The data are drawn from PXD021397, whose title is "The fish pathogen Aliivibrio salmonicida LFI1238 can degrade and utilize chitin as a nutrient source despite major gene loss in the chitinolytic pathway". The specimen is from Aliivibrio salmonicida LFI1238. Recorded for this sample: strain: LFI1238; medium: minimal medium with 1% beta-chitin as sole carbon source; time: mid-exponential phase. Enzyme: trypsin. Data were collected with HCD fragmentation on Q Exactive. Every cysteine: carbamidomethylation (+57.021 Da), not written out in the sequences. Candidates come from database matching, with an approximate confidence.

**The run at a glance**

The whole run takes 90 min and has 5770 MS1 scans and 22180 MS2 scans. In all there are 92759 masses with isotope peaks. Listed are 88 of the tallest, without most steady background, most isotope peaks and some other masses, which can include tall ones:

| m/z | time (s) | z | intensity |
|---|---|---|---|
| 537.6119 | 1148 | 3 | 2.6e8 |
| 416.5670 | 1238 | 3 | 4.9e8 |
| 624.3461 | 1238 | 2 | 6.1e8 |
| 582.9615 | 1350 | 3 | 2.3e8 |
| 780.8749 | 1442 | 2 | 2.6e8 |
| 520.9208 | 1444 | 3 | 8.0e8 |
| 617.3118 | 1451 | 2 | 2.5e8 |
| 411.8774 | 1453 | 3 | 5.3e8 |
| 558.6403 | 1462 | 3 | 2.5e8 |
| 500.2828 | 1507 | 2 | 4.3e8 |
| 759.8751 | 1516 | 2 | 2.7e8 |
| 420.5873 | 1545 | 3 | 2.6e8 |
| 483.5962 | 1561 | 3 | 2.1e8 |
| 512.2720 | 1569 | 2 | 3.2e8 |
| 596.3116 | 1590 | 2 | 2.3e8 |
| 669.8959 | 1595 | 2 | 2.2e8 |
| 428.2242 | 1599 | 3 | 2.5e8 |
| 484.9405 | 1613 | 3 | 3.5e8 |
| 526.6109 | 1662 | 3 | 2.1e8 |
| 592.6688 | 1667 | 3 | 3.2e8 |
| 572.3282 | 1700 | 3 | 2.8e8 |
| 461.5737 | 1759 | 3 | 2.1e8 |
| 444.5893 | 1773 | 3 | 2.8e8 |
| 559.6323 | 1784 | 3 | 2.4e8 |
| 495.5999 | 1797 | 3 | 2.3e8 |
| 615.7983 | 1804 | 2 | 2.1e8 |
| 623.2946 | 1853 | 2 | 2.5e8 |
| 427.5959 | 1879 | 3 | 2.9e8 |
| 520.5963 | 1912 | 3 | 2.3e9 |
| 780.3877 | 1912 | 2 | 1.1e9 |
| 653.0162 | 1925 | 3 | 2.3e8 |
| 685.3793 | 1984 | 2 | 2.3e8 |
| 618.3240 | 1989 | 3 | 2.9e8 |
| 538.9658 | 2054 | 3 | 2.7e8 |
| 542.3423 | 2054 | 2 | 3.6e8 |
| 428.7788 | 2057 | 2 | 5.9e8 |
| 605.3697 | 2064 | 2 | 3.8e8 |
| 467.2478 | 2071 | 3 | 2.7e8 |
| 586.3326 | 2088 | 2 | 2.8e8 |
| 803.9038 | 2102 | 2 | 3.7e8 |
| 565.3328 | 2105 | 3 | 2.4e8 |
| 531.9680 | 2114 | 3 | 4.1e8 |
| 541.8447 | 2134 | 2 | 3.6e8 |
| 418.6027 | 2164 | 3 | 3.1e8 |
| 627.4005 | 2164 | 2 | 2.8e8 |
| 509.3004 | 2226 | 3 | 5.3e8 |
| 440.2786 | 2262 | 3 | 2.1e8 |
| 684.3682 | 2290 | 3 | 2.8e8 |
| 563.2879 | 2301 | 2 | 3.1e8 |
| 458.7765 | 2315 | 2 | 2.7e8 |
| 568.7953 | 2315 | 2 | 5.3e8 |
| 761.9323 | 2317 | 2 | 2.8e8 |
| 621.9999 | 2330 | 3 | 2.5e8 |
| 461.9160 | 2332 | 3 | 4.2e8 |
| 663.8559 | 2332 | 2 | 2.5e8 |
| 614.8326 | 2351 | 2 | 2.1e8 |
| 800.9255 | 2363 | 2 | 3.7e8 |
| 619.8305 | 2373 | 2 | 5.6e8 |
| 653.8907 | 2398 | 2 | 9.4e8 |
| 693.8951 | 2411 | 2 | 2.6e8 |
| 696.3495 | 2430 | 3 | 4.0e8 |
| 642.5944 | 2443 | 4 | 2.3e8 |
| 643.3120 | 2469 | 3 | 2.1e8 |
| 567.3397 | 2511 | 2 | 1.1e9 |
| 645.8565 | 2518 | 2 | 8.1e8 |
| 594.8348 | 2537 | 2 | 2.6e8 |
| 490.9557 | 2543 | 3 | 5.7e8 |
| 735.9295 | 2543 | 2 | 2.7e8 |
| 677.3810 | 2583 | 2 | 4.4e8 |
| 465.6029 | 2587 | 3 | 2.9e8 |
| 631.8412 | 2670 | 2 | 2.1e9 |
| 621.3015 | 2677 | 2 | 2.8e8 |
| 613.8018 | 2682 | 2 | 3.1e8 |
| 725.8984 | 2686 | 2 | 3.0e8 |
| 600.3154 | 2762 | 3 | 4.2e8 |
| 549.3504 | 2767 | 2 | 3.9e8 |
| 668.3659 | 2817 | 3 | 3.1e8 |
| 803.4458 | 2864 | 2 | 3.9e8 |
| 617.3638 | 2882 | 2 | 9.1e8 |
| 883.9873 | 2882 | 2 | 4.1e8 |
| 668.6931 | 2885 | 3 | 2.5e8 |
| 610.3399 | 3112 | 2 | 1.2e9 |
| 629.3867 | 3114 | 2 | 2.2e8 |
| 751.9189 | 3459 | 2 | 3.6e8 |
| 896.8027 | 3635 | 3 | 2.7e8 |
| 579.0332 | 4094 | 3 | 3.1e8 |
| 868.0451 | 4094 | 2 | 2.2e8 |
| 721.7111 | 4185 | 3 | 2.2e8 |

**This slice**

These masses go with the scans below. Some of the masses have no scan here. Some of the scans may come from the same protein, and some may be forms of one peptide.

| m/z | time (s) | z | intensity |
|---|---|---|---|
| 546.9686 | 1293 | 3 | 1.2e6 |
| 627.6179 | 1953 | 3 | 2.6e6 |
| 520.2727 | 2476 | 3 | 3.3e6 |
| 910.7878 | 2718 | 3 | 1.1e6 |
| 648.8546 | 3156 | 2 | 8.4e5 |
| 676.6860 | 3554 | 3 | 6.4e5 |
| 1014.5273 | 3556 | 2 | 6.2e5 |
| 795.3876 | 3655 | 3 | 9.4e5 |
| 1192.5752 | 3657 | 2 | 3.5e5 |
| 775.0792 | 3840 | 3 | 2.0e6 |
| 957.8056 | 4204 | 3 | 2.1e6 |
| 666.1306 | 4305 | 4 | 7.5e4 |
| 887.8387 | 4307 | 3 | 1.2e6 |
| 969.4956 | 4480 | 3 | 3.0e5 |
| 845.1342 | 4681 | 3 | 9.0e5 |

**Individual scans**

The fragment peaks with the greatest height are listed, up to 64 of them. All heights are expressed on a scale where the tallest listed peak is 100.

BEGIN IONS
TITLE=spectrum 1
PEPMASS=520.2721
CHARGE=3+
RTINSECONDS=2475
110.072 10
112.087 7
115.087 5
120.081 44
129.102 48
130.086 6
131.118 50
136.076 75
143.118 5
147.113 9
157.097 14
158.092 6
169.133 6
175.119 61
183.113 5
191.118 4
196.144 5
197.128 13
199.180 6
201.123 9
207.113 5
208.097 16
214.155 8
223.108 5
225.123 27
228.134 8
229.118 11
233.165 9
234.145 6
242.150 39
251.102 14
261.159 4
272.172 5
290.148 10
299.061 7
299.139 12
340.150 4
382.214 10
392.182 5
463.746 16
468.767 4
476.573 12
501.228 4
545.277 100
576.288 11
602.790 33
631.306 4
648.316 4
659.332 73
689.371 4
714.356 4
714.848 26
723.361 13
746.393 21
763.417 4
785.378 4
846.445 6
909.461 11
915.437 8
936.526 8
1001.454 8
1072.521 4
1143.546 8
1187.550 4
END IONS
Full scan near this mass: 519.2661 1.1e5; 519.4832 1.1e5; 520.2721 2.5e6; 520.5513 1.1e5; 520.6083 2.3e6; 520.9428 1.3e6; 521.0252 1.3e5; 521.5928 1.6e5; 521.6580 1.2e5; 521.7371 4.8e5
Putative IDs:
- LQLDYYGLFRDR: confident, 99%
From: LPS-assembly protein LptD (imp, B6EL51)
Fragment matches: 175.119 [y1 +R], 290.148 [y2 +D], 763.417 [y6], 382.214 [y6++], 463.746 [y7++ +Y], 545.277 [y8++ +Y], 602.790 [y9++ +D], 659.332 [y10++ +L], 723.361 [y11++ +Q], 242.150 [b2 +LQ], 158.092 [y1-NH3], 576.288 [y4-NH3], 689.371 [y5-NH3], 746.393 [y6-NH3], 909.461 [y7-NH3], 1072.521 [y8-NH3], 1187.550 [y9-NH3], 714.356 [y11-H2O++], 714.848 [y11-NH3++], 225.123 [b2-NH3], 214.155 [a2], 201.123 [int LD-CO], 229.118 [int LD], 233.165 [int LF-CO], 261.159 [int LF], 392.182 [int LDY], 112.087 [immonium R-NH3], 120.081 [immonium F], 136.076 [immonium Y]

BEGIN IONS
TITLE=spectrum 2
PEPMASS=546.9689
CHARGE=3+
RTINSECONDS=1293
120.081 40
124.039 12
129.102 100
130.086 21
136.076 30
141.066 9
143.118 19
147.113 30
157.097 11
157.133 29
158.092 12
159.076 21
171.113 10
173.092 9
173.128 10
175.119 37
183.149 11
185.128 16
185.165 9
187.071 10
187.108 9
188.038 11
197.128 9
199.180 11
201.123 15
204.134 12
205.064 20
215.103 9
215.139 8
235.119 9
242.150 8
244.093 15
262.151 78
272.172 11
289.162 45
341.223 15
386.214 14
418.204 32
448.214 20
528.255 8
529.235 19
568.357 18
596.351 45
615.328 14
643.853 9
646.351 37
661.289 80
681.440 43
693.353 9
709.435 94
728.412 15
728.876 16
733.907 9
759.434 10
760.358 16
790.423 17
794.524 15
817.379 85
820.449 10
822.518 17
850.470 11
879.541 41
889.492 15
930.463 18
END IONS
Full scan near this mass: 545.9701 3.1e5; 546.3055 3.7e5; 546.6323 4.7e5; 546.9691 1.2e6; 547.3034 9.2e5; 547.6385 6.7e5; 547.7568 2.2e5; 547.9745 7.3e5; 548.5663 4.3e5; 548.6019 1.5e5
Putative IDs:
- ATGRPIIIGVDQEGGR: confident, 99%
From: Beta-hexosaminidase (nagZ, B6ERJ6)
Fragment matches: 175.119 [y1 +R], 289.162 [y3 +GG], 418.204 [y4 +E], 661.289 [y6 +DQ], 760.358 [y7 +V], 817.379 [y8 +G], 930.463 [y9 +I], 733.907 [y14++], 173.092 [b2 +AT], 386.214 [b4 +GR], 596.351 [b6 +PI], 709.435 [b7 +I], 822.518 [b8 +I], 879.541 [b9 +G], 158.092 [y1-NH3], 528.255 [y5-H2O], 529.235 [y5-NH3], 568.357 [a6], 681.440 [a7], 794.524 [a8], 244.093 [int EGG]

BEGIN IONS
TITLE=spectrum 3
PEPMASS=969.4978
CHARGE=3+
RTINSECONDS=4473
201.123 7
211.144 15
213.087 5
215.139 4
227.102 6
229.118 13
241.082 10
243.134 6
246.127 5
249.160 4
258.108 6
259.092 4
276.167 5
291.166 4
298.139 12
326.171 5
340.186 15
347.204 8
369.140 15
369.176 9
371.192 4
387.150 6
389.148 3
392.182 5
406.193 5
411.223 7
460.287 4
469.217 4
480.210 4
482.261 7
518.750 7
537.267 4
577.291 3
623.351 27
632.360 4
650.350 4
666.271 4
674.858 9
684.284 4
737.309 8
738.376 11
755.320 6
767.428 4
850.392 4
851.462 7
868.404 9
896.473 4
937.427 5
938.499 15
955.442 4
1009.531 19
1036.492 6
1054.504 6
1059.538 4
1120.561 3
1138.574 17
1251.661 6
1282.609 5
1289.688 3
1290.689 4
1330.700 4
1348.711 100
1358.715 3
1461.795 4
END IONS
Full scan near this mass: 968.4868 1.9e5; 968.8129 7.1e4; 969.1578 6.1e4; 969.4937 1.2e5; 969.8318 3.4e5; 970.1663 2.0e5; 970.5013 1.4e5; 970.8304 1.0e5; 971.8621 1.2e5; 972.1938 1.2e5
Putative IDs:
- EEQPEAALSVVEYIPLEASIDYLATR: confident, 99%
From: Type IV pilus, mannose-sensitive hemagglutinin D (MSHN) (mshN, B6EM75)
Fragment matches: 276.167 [y2 +TR], 347.204 [y3 +A], 460.287 [y4 +L], 623.351 [y5 +Y], 738.376 [y6 +D], 851.462 [y7 +I], 938.499 [y8 +S], 1009.531 [y9 +A], 1138.574 [y10 +E], 1251.661 [y11 +L], 1348.711 [y12 +P], 674.858 [y12++], 1461.795 [y13 +I], 259.092 [b2 +EE], 387.150 [b3 +Q], 684.284 [b6 +PEA], 755.320 [b7 +A], 868.404 [b8 +L], 955.442 [b9 +S], 1054.504 [b10 +V], 1282.609 [b12 +VE], 1120.561 [y10-H2O], 1330.700 [y12-H2O], 241.082 [b2-H2O], 369.140 [b3-H2O], 666.271 [b6-H2O], 737.309 [b7-H2O], 850.392 [b8-H2O], 937.427 [b9-H2O], 1036.492 [b10-H2O], 201.123 [int LS], 211.144 [int IP], 215.139 [int LE-CO], 227.102 [int PE], 229.118 [int VE], 243.134 [int LE], 258.108 [int EQ], 298.139 [int PEA], 340.186 [int PLE], 369.176 [int PEAA], 392.182 [int VEY], 411.223 [int PLEA], 482.261 [int PEAAL]

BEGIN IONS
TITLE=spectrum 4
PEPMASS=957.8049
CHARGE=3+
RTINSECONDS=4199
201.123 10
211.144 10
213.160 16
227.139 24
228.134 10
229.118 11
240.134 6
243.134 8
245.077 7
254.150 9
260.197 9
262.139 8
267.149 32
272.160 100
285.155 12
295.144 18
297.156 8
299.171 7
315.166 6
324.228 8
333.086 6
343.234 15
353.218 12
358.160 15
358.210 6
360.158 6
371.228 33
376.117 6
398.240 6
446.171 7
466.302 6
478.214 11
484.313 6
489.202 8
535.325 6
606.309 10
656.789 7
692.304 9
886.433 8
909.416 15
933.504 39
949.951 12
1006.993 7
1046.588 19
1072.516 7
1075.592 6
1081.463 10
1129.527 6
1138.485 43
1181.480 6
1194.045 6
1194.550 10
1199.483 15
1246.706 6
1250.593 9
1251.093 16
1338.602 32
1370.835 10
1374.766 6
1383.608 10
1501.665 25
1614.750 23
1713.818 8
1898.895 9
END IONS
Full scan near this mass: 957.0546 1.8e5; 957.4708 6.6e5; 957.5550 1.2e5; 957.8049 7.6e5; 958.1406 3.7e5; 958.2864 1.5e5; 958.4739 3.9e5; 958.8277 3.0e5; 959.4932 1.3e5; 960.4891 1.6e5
Putative IDs:
- SALVLEDMIGQVLYSIGGDSSEKSEDK selected as M+1: confident, 99%
From: Toluene tolerance protein Ttg2C (VSAL_I0507, B6EMB1)
Fragment matches: 262.139 [y2 +DK], 478.214 [y4 +SE], 606.309 [y5 +K], 909.416 [y8 +SSE], 1081.463 [y10 +GD], 1138.485 [y11 +G], 1338.602 [y13 +SI], 1501.665 [y14 +Y], 1614.750 [y15 +L], 1713.818 [y16 +V], 1898.895 [y18 +GQ], 949.951 [y18++], 1129.527 [y21++ +DMI], 1194.045 [y22++ +E], 1250.593 [y23++ +L], 272.160 [b3 +SAL], 371.228 [b4 +V], 484.313 [b5 +L], 295.144 [y5-NH3++], 254.150 [b3-H2O], 353.218 [b4-H2O], 466.302 [b5-H2O], 343.234 [a4], 201.123 [int SI], 213.160 [int LV], 228.134 [int QV], 243.134 [int LE], 245.077 [int ED], 285.155 [int GQV], 299.171 [int IGQ], 315.166 [int SIGG], 358.160 [int LED], 360.158 [int DMI], 376.117 [int EDM], 398.240 [int IGQV], 489.202 [int LEDM], 1194.550 [y22++ iso1], 1251.093 [y23++ iso1]

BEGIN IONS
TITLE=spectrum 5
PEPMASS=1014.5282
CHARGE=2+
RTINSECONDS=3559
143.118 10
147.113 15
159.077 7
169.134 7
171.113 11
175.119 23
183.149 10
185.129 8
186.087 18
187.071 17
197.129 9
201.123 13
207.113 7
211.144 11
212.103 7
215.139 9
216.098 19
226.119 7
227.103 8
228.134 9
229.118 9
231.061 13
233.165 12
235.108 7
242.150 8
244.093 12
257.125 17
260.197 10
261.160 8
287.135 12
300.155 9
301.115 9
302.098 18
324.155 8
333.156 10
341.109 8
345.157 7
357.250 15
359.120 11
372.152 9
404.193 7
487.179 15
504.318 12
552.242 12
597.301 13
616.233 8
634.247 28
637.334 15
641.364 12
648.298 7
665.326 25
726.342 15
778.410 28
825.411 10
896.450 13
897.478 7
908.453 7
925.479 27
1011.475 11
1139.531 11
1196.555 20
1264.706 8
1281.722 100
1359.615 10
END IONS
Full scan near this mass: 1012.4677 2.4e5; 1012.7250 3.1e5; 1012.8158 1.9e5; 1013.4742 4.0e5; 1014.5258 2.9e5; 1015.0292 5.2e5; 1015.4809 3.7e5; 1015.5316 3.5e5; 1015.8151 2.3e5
Putative IDs:
- DDAGQFIPPENNIIFPLK: confident, 99%
From: LPS-assembly protein LptD (imp, B6EL51)
Fragment matches: 147.113 [y1 +K], 260.197 [y2 +L], 357.250 [y3 +P], 504.318 [y4 +F], 1281.722 [y11], 641.364 [y11++], 231.061 [b2 +DD], 302.098 [b3 +A], 359.120 [b4 +G], 487.179 [b5 +Q], 634.247 [b6 +F], 1264.706 [y11-NH3], 341.109 [b4-H2O], 616.233 [b6-H2O], 244.093 [int DAG], 257.125 [int AGQ], 324.155 [int PPE], 333.156 [int GQF], 372.152 [int DAGQ], 404.193 [int AGQF], 552.242 [int PPENN], 665.326 [int PPENNI]

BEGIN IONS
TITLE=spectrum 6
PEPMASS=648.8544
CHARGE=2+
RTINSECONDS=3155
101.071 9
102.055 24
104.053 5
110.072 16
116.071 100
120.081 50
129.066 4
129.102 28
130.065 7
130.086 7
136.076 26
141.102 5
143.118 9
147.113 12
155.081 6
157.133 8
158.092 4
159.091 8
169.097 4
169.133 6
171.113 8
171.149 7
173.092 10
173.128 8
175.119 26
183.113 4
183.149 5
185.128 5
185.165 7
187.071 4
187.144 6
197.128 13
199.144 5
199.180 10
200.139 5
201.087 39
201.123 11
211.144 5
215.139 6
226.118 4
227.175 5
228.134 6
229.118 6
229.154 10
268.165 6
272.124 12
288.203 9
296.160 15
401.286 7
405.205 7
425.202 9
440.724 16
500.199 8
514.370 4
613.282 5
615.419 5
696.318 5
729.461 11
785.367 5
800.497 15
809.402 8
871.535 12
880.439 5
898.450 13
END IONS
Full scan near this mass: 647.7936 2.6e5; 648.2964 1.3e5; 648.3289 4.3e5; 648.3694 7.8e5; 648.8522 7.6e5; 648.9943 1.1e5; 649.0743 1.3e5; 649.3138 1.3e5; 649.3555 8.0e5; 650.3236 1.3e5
Putative IDs:
- IPASEDLTAVALP: fairly confident, 90%
From: PTS permease for N-acetylglucosamine and glucose (nagE, B6EHL6)
Fragment matches: 116.071 [y1 +P], 229.154 [y2 +L], 211.144 [b2 +IP], 613.282 [b6], 898.450 [b9 +LTA], 809.402 [b8-H2O], 880.439 [b9-H2O], 183.149 [a2], 500.199 [int PASED], 102.055 [immonium E]

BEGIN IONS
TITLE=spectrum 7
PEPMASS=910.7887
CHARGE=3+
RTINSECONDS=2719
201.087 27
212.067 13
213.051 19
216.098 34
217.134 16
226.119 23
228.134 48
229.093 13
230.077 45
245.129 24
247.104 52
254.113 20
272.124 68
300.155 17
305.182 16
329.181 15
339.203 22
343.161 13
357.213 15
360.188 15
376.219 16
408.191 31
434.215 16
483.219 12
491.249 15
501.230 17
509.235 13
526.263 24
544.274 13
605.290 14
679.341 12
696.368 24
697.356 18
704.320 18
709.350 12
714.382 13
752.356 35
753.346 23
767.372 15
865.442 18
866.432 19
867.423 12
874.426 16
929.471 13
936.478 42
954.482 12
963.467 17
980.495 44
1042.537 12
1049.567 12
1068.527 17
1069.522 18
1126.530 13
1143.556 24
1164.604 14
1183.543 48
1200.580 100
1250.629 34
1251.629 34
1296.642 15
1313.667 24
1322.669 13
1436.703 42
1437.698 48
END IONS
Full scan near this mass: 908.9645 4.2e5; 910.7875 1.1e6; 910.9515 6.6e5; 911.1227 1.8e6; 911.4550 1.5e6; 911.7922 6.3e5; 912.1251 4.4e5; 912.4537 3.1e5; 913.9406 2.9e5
Putative IDs:
- GLGTNTGITSGTATNALGYGRPFYLNN: fairly confident, 90%
From: LPS-assembly protein LptD (imp, B6EL51)
Fragment matches: 247.104 [y2 +NN], 360.188 [y3 +L], 767.372 [y6 +PFY], 980.495 [y8 +GR], 1143.556 [y9 +Y], 1200.580 [y10 +G], 1313.667 [y11 +L], 228.134 [b3 +GLG], 329.181 [b4 +T], 544.274 [b6 +NT], 714.382 [b8 +GI], 229.093 [y2-H2O], 230.077 [y2-NH3], 343.161 [y3-NH3], 963.467 [y8-NH3], 1126.530 [y9-NH3], 1183.543 [y10-NH3], 1296.642 [y11-NH3], 526.263 [b6-H2O], 696.368 [b8-H2O], 697.356 [b8-NH3], 408.191 [int PFY], 434.215 [int GYGR]

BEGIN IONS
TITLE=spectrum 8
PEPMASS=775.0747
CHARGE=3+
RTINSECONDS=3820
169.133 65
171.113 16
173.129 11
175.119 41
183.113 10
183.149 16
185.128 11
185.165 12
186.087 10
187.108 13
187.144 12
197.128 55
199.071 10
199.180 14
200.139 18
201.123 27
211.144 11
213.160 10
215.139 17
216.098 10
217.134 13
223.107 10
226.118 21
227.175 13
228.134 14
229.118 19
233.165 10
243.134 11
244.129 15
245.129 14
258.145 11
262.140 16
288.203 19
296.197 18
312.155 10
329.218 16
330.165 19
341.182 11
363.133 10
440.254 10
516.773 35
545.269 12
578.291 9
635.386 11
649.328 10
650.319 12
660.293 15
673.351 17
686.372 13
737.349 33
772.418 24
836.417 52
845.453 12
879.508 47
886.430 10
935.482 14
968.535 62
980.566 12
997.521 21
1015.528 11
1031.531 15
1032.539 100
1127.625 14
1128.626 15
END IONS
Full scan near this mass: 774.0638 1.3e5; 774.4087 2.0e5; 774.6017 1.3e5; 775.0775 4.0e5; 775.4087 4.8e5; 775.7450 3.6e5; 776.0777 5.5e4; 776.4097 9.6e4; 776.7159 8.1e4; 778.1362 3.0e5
Putative IDs:
- VSGITLDIESYLPVVSM[Oxidation]QIDK: confident, 99%
From: Toluene tolerance protein Ttg2C (VSAL_I0507, B6EMB1)
Fragment matches: 262.140 [y2 +DK], 650.319 [y5 +M[Oxidation]QI], 737.349 [y6 +S], 836.417 [y7 +V], 935.482 [y8 +V], 1032.539 [y9 +P], 516.773 [y9++], 187.108 [b2 +VS], 244.129 [b3 +G], 686.372 [b7], 1015.528 [b10 +IES], 673.351 [y6-CH4SO], 772.418 [y7-CH4SO], 968.535 [y9-CH4SO], 226.118 [b3-H2O], 440.254 [b5-H2O], 997.521 [b10-H2O], 258.145 [int SGI], 296.197 [int PVV], 312.155 [int TLD-H2O], 330.165 [int TLD], 363.133 [int SM[Oxidation]Q]
Looks chimeric with: TPEHIAPVWYFTPFYAILR, charge 3, m/z 774.41; its peaks: 175.119 [y1], 288.203 [y2], 578.291 [b5], 635.386 [y5], 649.328 [b6], 845.453 [b8], 879.508 [y7], 1031.531 [b9], 1127.625 [y9]

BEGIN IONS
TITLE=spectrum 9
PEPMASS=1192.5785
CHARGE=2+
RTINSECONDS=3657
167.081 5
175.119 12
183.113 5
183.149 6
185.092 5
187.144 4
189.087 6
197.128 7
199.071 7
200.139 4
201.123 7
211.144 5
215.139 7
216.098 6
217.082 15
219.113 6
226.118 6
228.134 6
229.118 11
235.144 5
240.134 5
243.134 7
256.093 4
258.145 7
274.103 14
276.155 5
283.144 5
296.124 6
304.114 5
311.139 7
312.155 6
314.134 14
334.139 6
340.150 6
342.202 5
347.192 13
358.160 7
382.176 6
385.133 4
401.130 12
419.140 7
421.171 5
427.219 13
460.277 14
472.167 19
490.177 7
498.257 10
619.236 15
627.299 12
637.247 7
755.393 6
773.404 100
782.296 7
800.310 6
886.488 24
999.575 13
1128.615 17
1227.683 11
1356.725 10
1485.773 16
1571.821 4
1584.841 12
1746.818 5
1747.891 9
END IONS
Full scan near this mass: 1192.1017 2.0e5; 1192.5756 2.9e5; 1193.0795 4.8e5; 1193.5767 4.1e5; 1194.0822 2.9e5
Putative IDs:
- SESDAFYVEEVELLPSELAEK: confident, 99%
From: Type IV pilus, mannose-sensitive hemagglutinin D (MSHN) (mshN, B6EM75)
Fragment matches: 276.155 [y2 +EK], 347.192 [y3 +A], 460.277 [y4 +L], 773.404 [y7 +PSE], 886.488 [y8 +L], 999.575 [y9 +L], 1128.615 [y10 +E], 1227.683 [y11 +V], 1356.725 [y12 +E], 1485.773 [y13 +E], 1584.841 [y14 +V], 1747.891 [y15 +Y], 217.082 [b2 +SE], 304.114 [b3 +S], 419.140 [b4 +D], 490.177 [b5 +A], 637.247 [b6 +F], 800.310 [b7 +Y], 258.145 [y2-H2O], 755.393 [y7-H2O], 199.071 [b2-H2O], 401.130 [b4-H2O], 472.167 [b5-H2O], 619.236 [b6-H2O], 782.296 [b7-H2O], 189.087 [a2], 167.081 [int PS-H2O], 183.149 [int LP-CO], 185.092 [int PS], 201.123 [int VE-CO], 211.144 [int LP], 215.139 [int EL-CO], 219.113 [int AF], 229.118 [int VE], 243.134 [int EL], 256.093 [int SDA-H2O], 274.103 [int SDA], 283.144 [int FY-CO], 296.124 [int PSE-H2O], 311.139 [int FY], 314.134 [int PSE], 334.139 [int DAF], 340.150 [int VEE-H2O], 342.202 [int VEL], 358.160 [int VEE], 382.176 [int AFY], 421.171 [int SDAF], 427.219 [int LPSE], 498.257 [int PSELA], 627.299 [int PSELAE]

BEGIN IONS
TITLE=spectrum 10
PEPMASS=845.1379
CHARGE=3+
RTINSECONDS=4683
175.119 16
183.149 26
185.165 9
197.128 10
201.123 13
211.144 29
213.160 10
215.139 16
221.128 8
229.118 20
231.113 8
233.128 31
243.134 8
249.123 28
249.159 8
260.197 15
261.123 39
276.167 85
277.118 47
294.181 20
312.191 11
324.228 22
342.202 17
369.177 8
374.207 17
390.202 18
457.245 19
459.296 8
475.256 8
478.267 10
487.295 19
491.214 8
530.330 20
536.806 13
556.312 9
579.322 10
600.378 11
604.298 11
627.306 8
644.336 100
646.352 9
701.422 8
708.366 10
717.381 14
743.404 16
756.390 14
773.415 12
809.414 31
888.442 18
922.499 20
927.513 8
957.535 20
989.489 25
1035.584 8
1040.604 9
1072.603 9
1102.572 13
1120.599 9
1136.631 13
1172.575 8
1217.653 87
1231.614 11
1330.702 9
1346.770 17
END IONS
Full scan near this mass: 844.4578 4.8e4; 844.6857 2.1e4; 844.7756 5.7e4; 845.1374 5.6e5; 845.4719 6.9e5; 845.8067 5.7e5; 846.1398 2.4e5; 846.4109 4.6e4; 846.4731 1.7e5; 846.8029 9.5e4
Putative IDs:
- FEILDVPILYLPYITVPVGDTR: confident, 99%
From: LPS-assembly protein LptD (imp, B6EL51)
Fragment matches: 175.119 [y1 +R], 276.167 [y2 +T], 644.336 [y6], 743.404 [y7 +V], 957.535 [y9 +IT], 1120.599 [y10 +Y], 1217.653 [y11 +P], 1072.603 [y19++], 277.118 [b2 +FE], 390.202 [b3 +I], 717.381 [b6 +LDV], 927.513 [b8 +PI], 1040.604 [b9 +L], 627.306 [y6-NH3], 249.123 [a2], 183.149 [int PI-CO], 197.128 [int VP], 201.123 [int TV], 211.144 [int PI], 215.139 [int IT], 229.118 [int LD], 233.128 [int PY-CO], 243.134 [int EI], 261.123 [int PY], 324.228 [int PIL], 342.202 [int ILD], 369.177 [int PVGD], 374.207 [int YLP], 475.256 [int PYIT], 487.295 [int PILY], 600.378 [int PILYL]

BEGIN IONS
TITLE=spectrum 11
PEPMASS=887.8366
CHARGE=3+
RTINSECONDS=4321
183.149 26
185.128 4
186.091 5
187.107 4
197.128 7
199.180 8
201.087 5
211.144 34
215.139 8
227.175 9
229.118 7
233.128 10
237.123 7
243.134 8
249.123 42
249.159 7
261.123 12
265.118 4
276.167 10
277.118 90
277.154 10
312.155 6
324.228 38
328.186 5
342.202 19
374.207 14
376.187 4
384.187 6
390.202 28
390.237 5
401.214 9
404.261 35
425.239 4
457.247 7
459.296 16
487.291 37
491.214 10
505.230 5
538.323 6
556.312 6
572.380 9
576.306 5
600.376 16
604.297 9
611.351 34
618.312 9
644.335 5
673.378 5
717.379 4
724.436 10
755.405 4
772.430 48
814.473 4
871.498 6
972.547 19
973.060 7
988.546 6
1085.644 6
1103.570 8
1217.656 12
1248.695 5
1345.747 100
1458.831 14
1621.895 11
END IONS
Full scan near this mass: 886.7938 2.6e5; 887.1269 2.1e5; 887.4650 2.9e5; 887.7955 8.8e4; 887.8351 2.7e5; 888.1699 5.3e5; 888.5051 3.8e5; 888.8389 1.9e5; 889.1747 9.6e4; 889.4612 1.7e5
Relative to scan 10, the neutral mass is about 128.10 Da heavier. Recurring here: scan 10's b2, b3 and b6. Moved by the same mass: scan 10's y2 to 404.261 (y3 here), y6 to 772.430 (y7 here), y7 to 871.498 (y8 here), y10 to 1248.695 (y11 here), y11 to 1345.747 (y12 here).
Putative IDs:
- FEILDVPILYLPYITVPVGDTRK: confident, 99%
From: LPS-assembly protein LptD (imp, B6EL51)
Fragment matches: 404.261 [y3 +TRK], 576.306 [y5 +GD], 772.430 [y7 +PV], 871.498 [y8 +V], 972.547 [y9 +T], 1248.695 [y11 +YI], 1345.747 [y12 +P], 673.378 [y12++], 1458.831 [y13 +L], 1621.895 [y14 +Y], 973.060 [y17++ +PIL], 277.118 [b2 +FE], 390.202 [b3 +I], 618.312 [b5 +LD], 717.379 [b6 +V], 755.405 [y7-NH3], 249.123 [a2], 183.149 [int PI-CO], 197.128 [int VP], 199.180 [int IL-CO], 211.144 [int PI], 215.139 [int IT], 227.175 [int IL], 229.118 [int LD], 233.128 [int PY-CO], 243.134 [int EI], 249.159 [int LY-CO], 261.123 [int PY], 277.154 [int LY], 312.155 [int DVP], 324.228 [int PIL], 328.186 [int LDV], 342.202 [int ILD], 374.207 [int YLP], 390.237 [int ILY], 425.239 [int LDVP], 487.291 [int PILY], 600.376 [int PILYL]

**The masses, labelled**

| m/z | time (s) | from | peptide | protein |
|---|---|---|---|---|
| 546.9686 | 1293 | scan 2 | ATGRPIIIGVDQEGGR | nagZ |
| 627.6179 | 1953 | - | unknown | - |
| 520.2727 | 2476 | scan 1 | LQLDYYGLFRDR | imp |
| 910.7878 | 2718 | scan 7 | GLGTNTGITSGTATNALGYGRPFYLNN | imp |
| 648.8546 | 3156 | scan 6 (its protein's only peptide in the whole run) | IPASEDLTAVALP | nagE (rests on one peptide) |
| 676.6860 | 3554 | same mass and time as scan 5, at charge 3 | DDAGQFIPPENNIIFPLK | imp |
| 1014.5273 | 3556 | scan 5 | DDAGQFIPPENNIIFPLK | imp |
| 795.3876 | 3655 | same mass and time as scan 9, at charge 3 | SESDAFYVEEVELLPSELAEK | mshN |
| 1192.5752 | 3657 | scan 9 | SESDAFYVEEVELLPSELAEK | mshN |
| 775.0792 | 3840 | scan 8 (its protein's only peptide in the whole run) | VSGITLDIESYLPVVSM[Oxidation]QIDK | Toluene tolerance protein Ttg2C (B6EMB1) (rests on one peptide) |
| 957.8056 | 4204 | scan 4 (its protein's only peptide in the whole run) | SALVLEDMIGQVLYSIGGDSSEKSEDK selected as M+1 | Toluene tolerance protein Ttg2C (B6EMB1) (rests on one peptide) |
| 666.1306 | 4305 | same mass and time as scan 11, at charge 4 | FEILDVPILYLPYITVPVGDTRK | imp |
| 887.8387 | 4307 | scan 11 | FEILDVPILYLPYITVPVGDTRK | imp |
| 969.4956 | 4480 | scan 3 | EEQPEAALSVVEYIPLEASIDYLATR | mshN |
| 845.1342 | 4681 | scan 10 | FEILDVPILYLPYITVPVGDTR | imp |

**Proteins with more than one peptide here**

- Scans 1, 5, 7, 10 and 11: 5 peptides of LPS-assembly protein LptD (imp, B6EL51). These scans cover residues 25-42, 207-229, 534-545 and 758-784 of its 784 residues.
- Scans 3 and 9: 2 peptides of Type IV pilus, mannose-sensitive hemagglutinin D (MSHN) (mshN, B6EM75). These scans cover residues 148-168 and 247-272 of its 357 residues.
- Scans 4 and 8: 2 peptides of Toluene tolerance protein Ttg2C (VSAL_I0507, B6EMB1). These scans cover residues 69-89 and 138-164 of its 164 residues.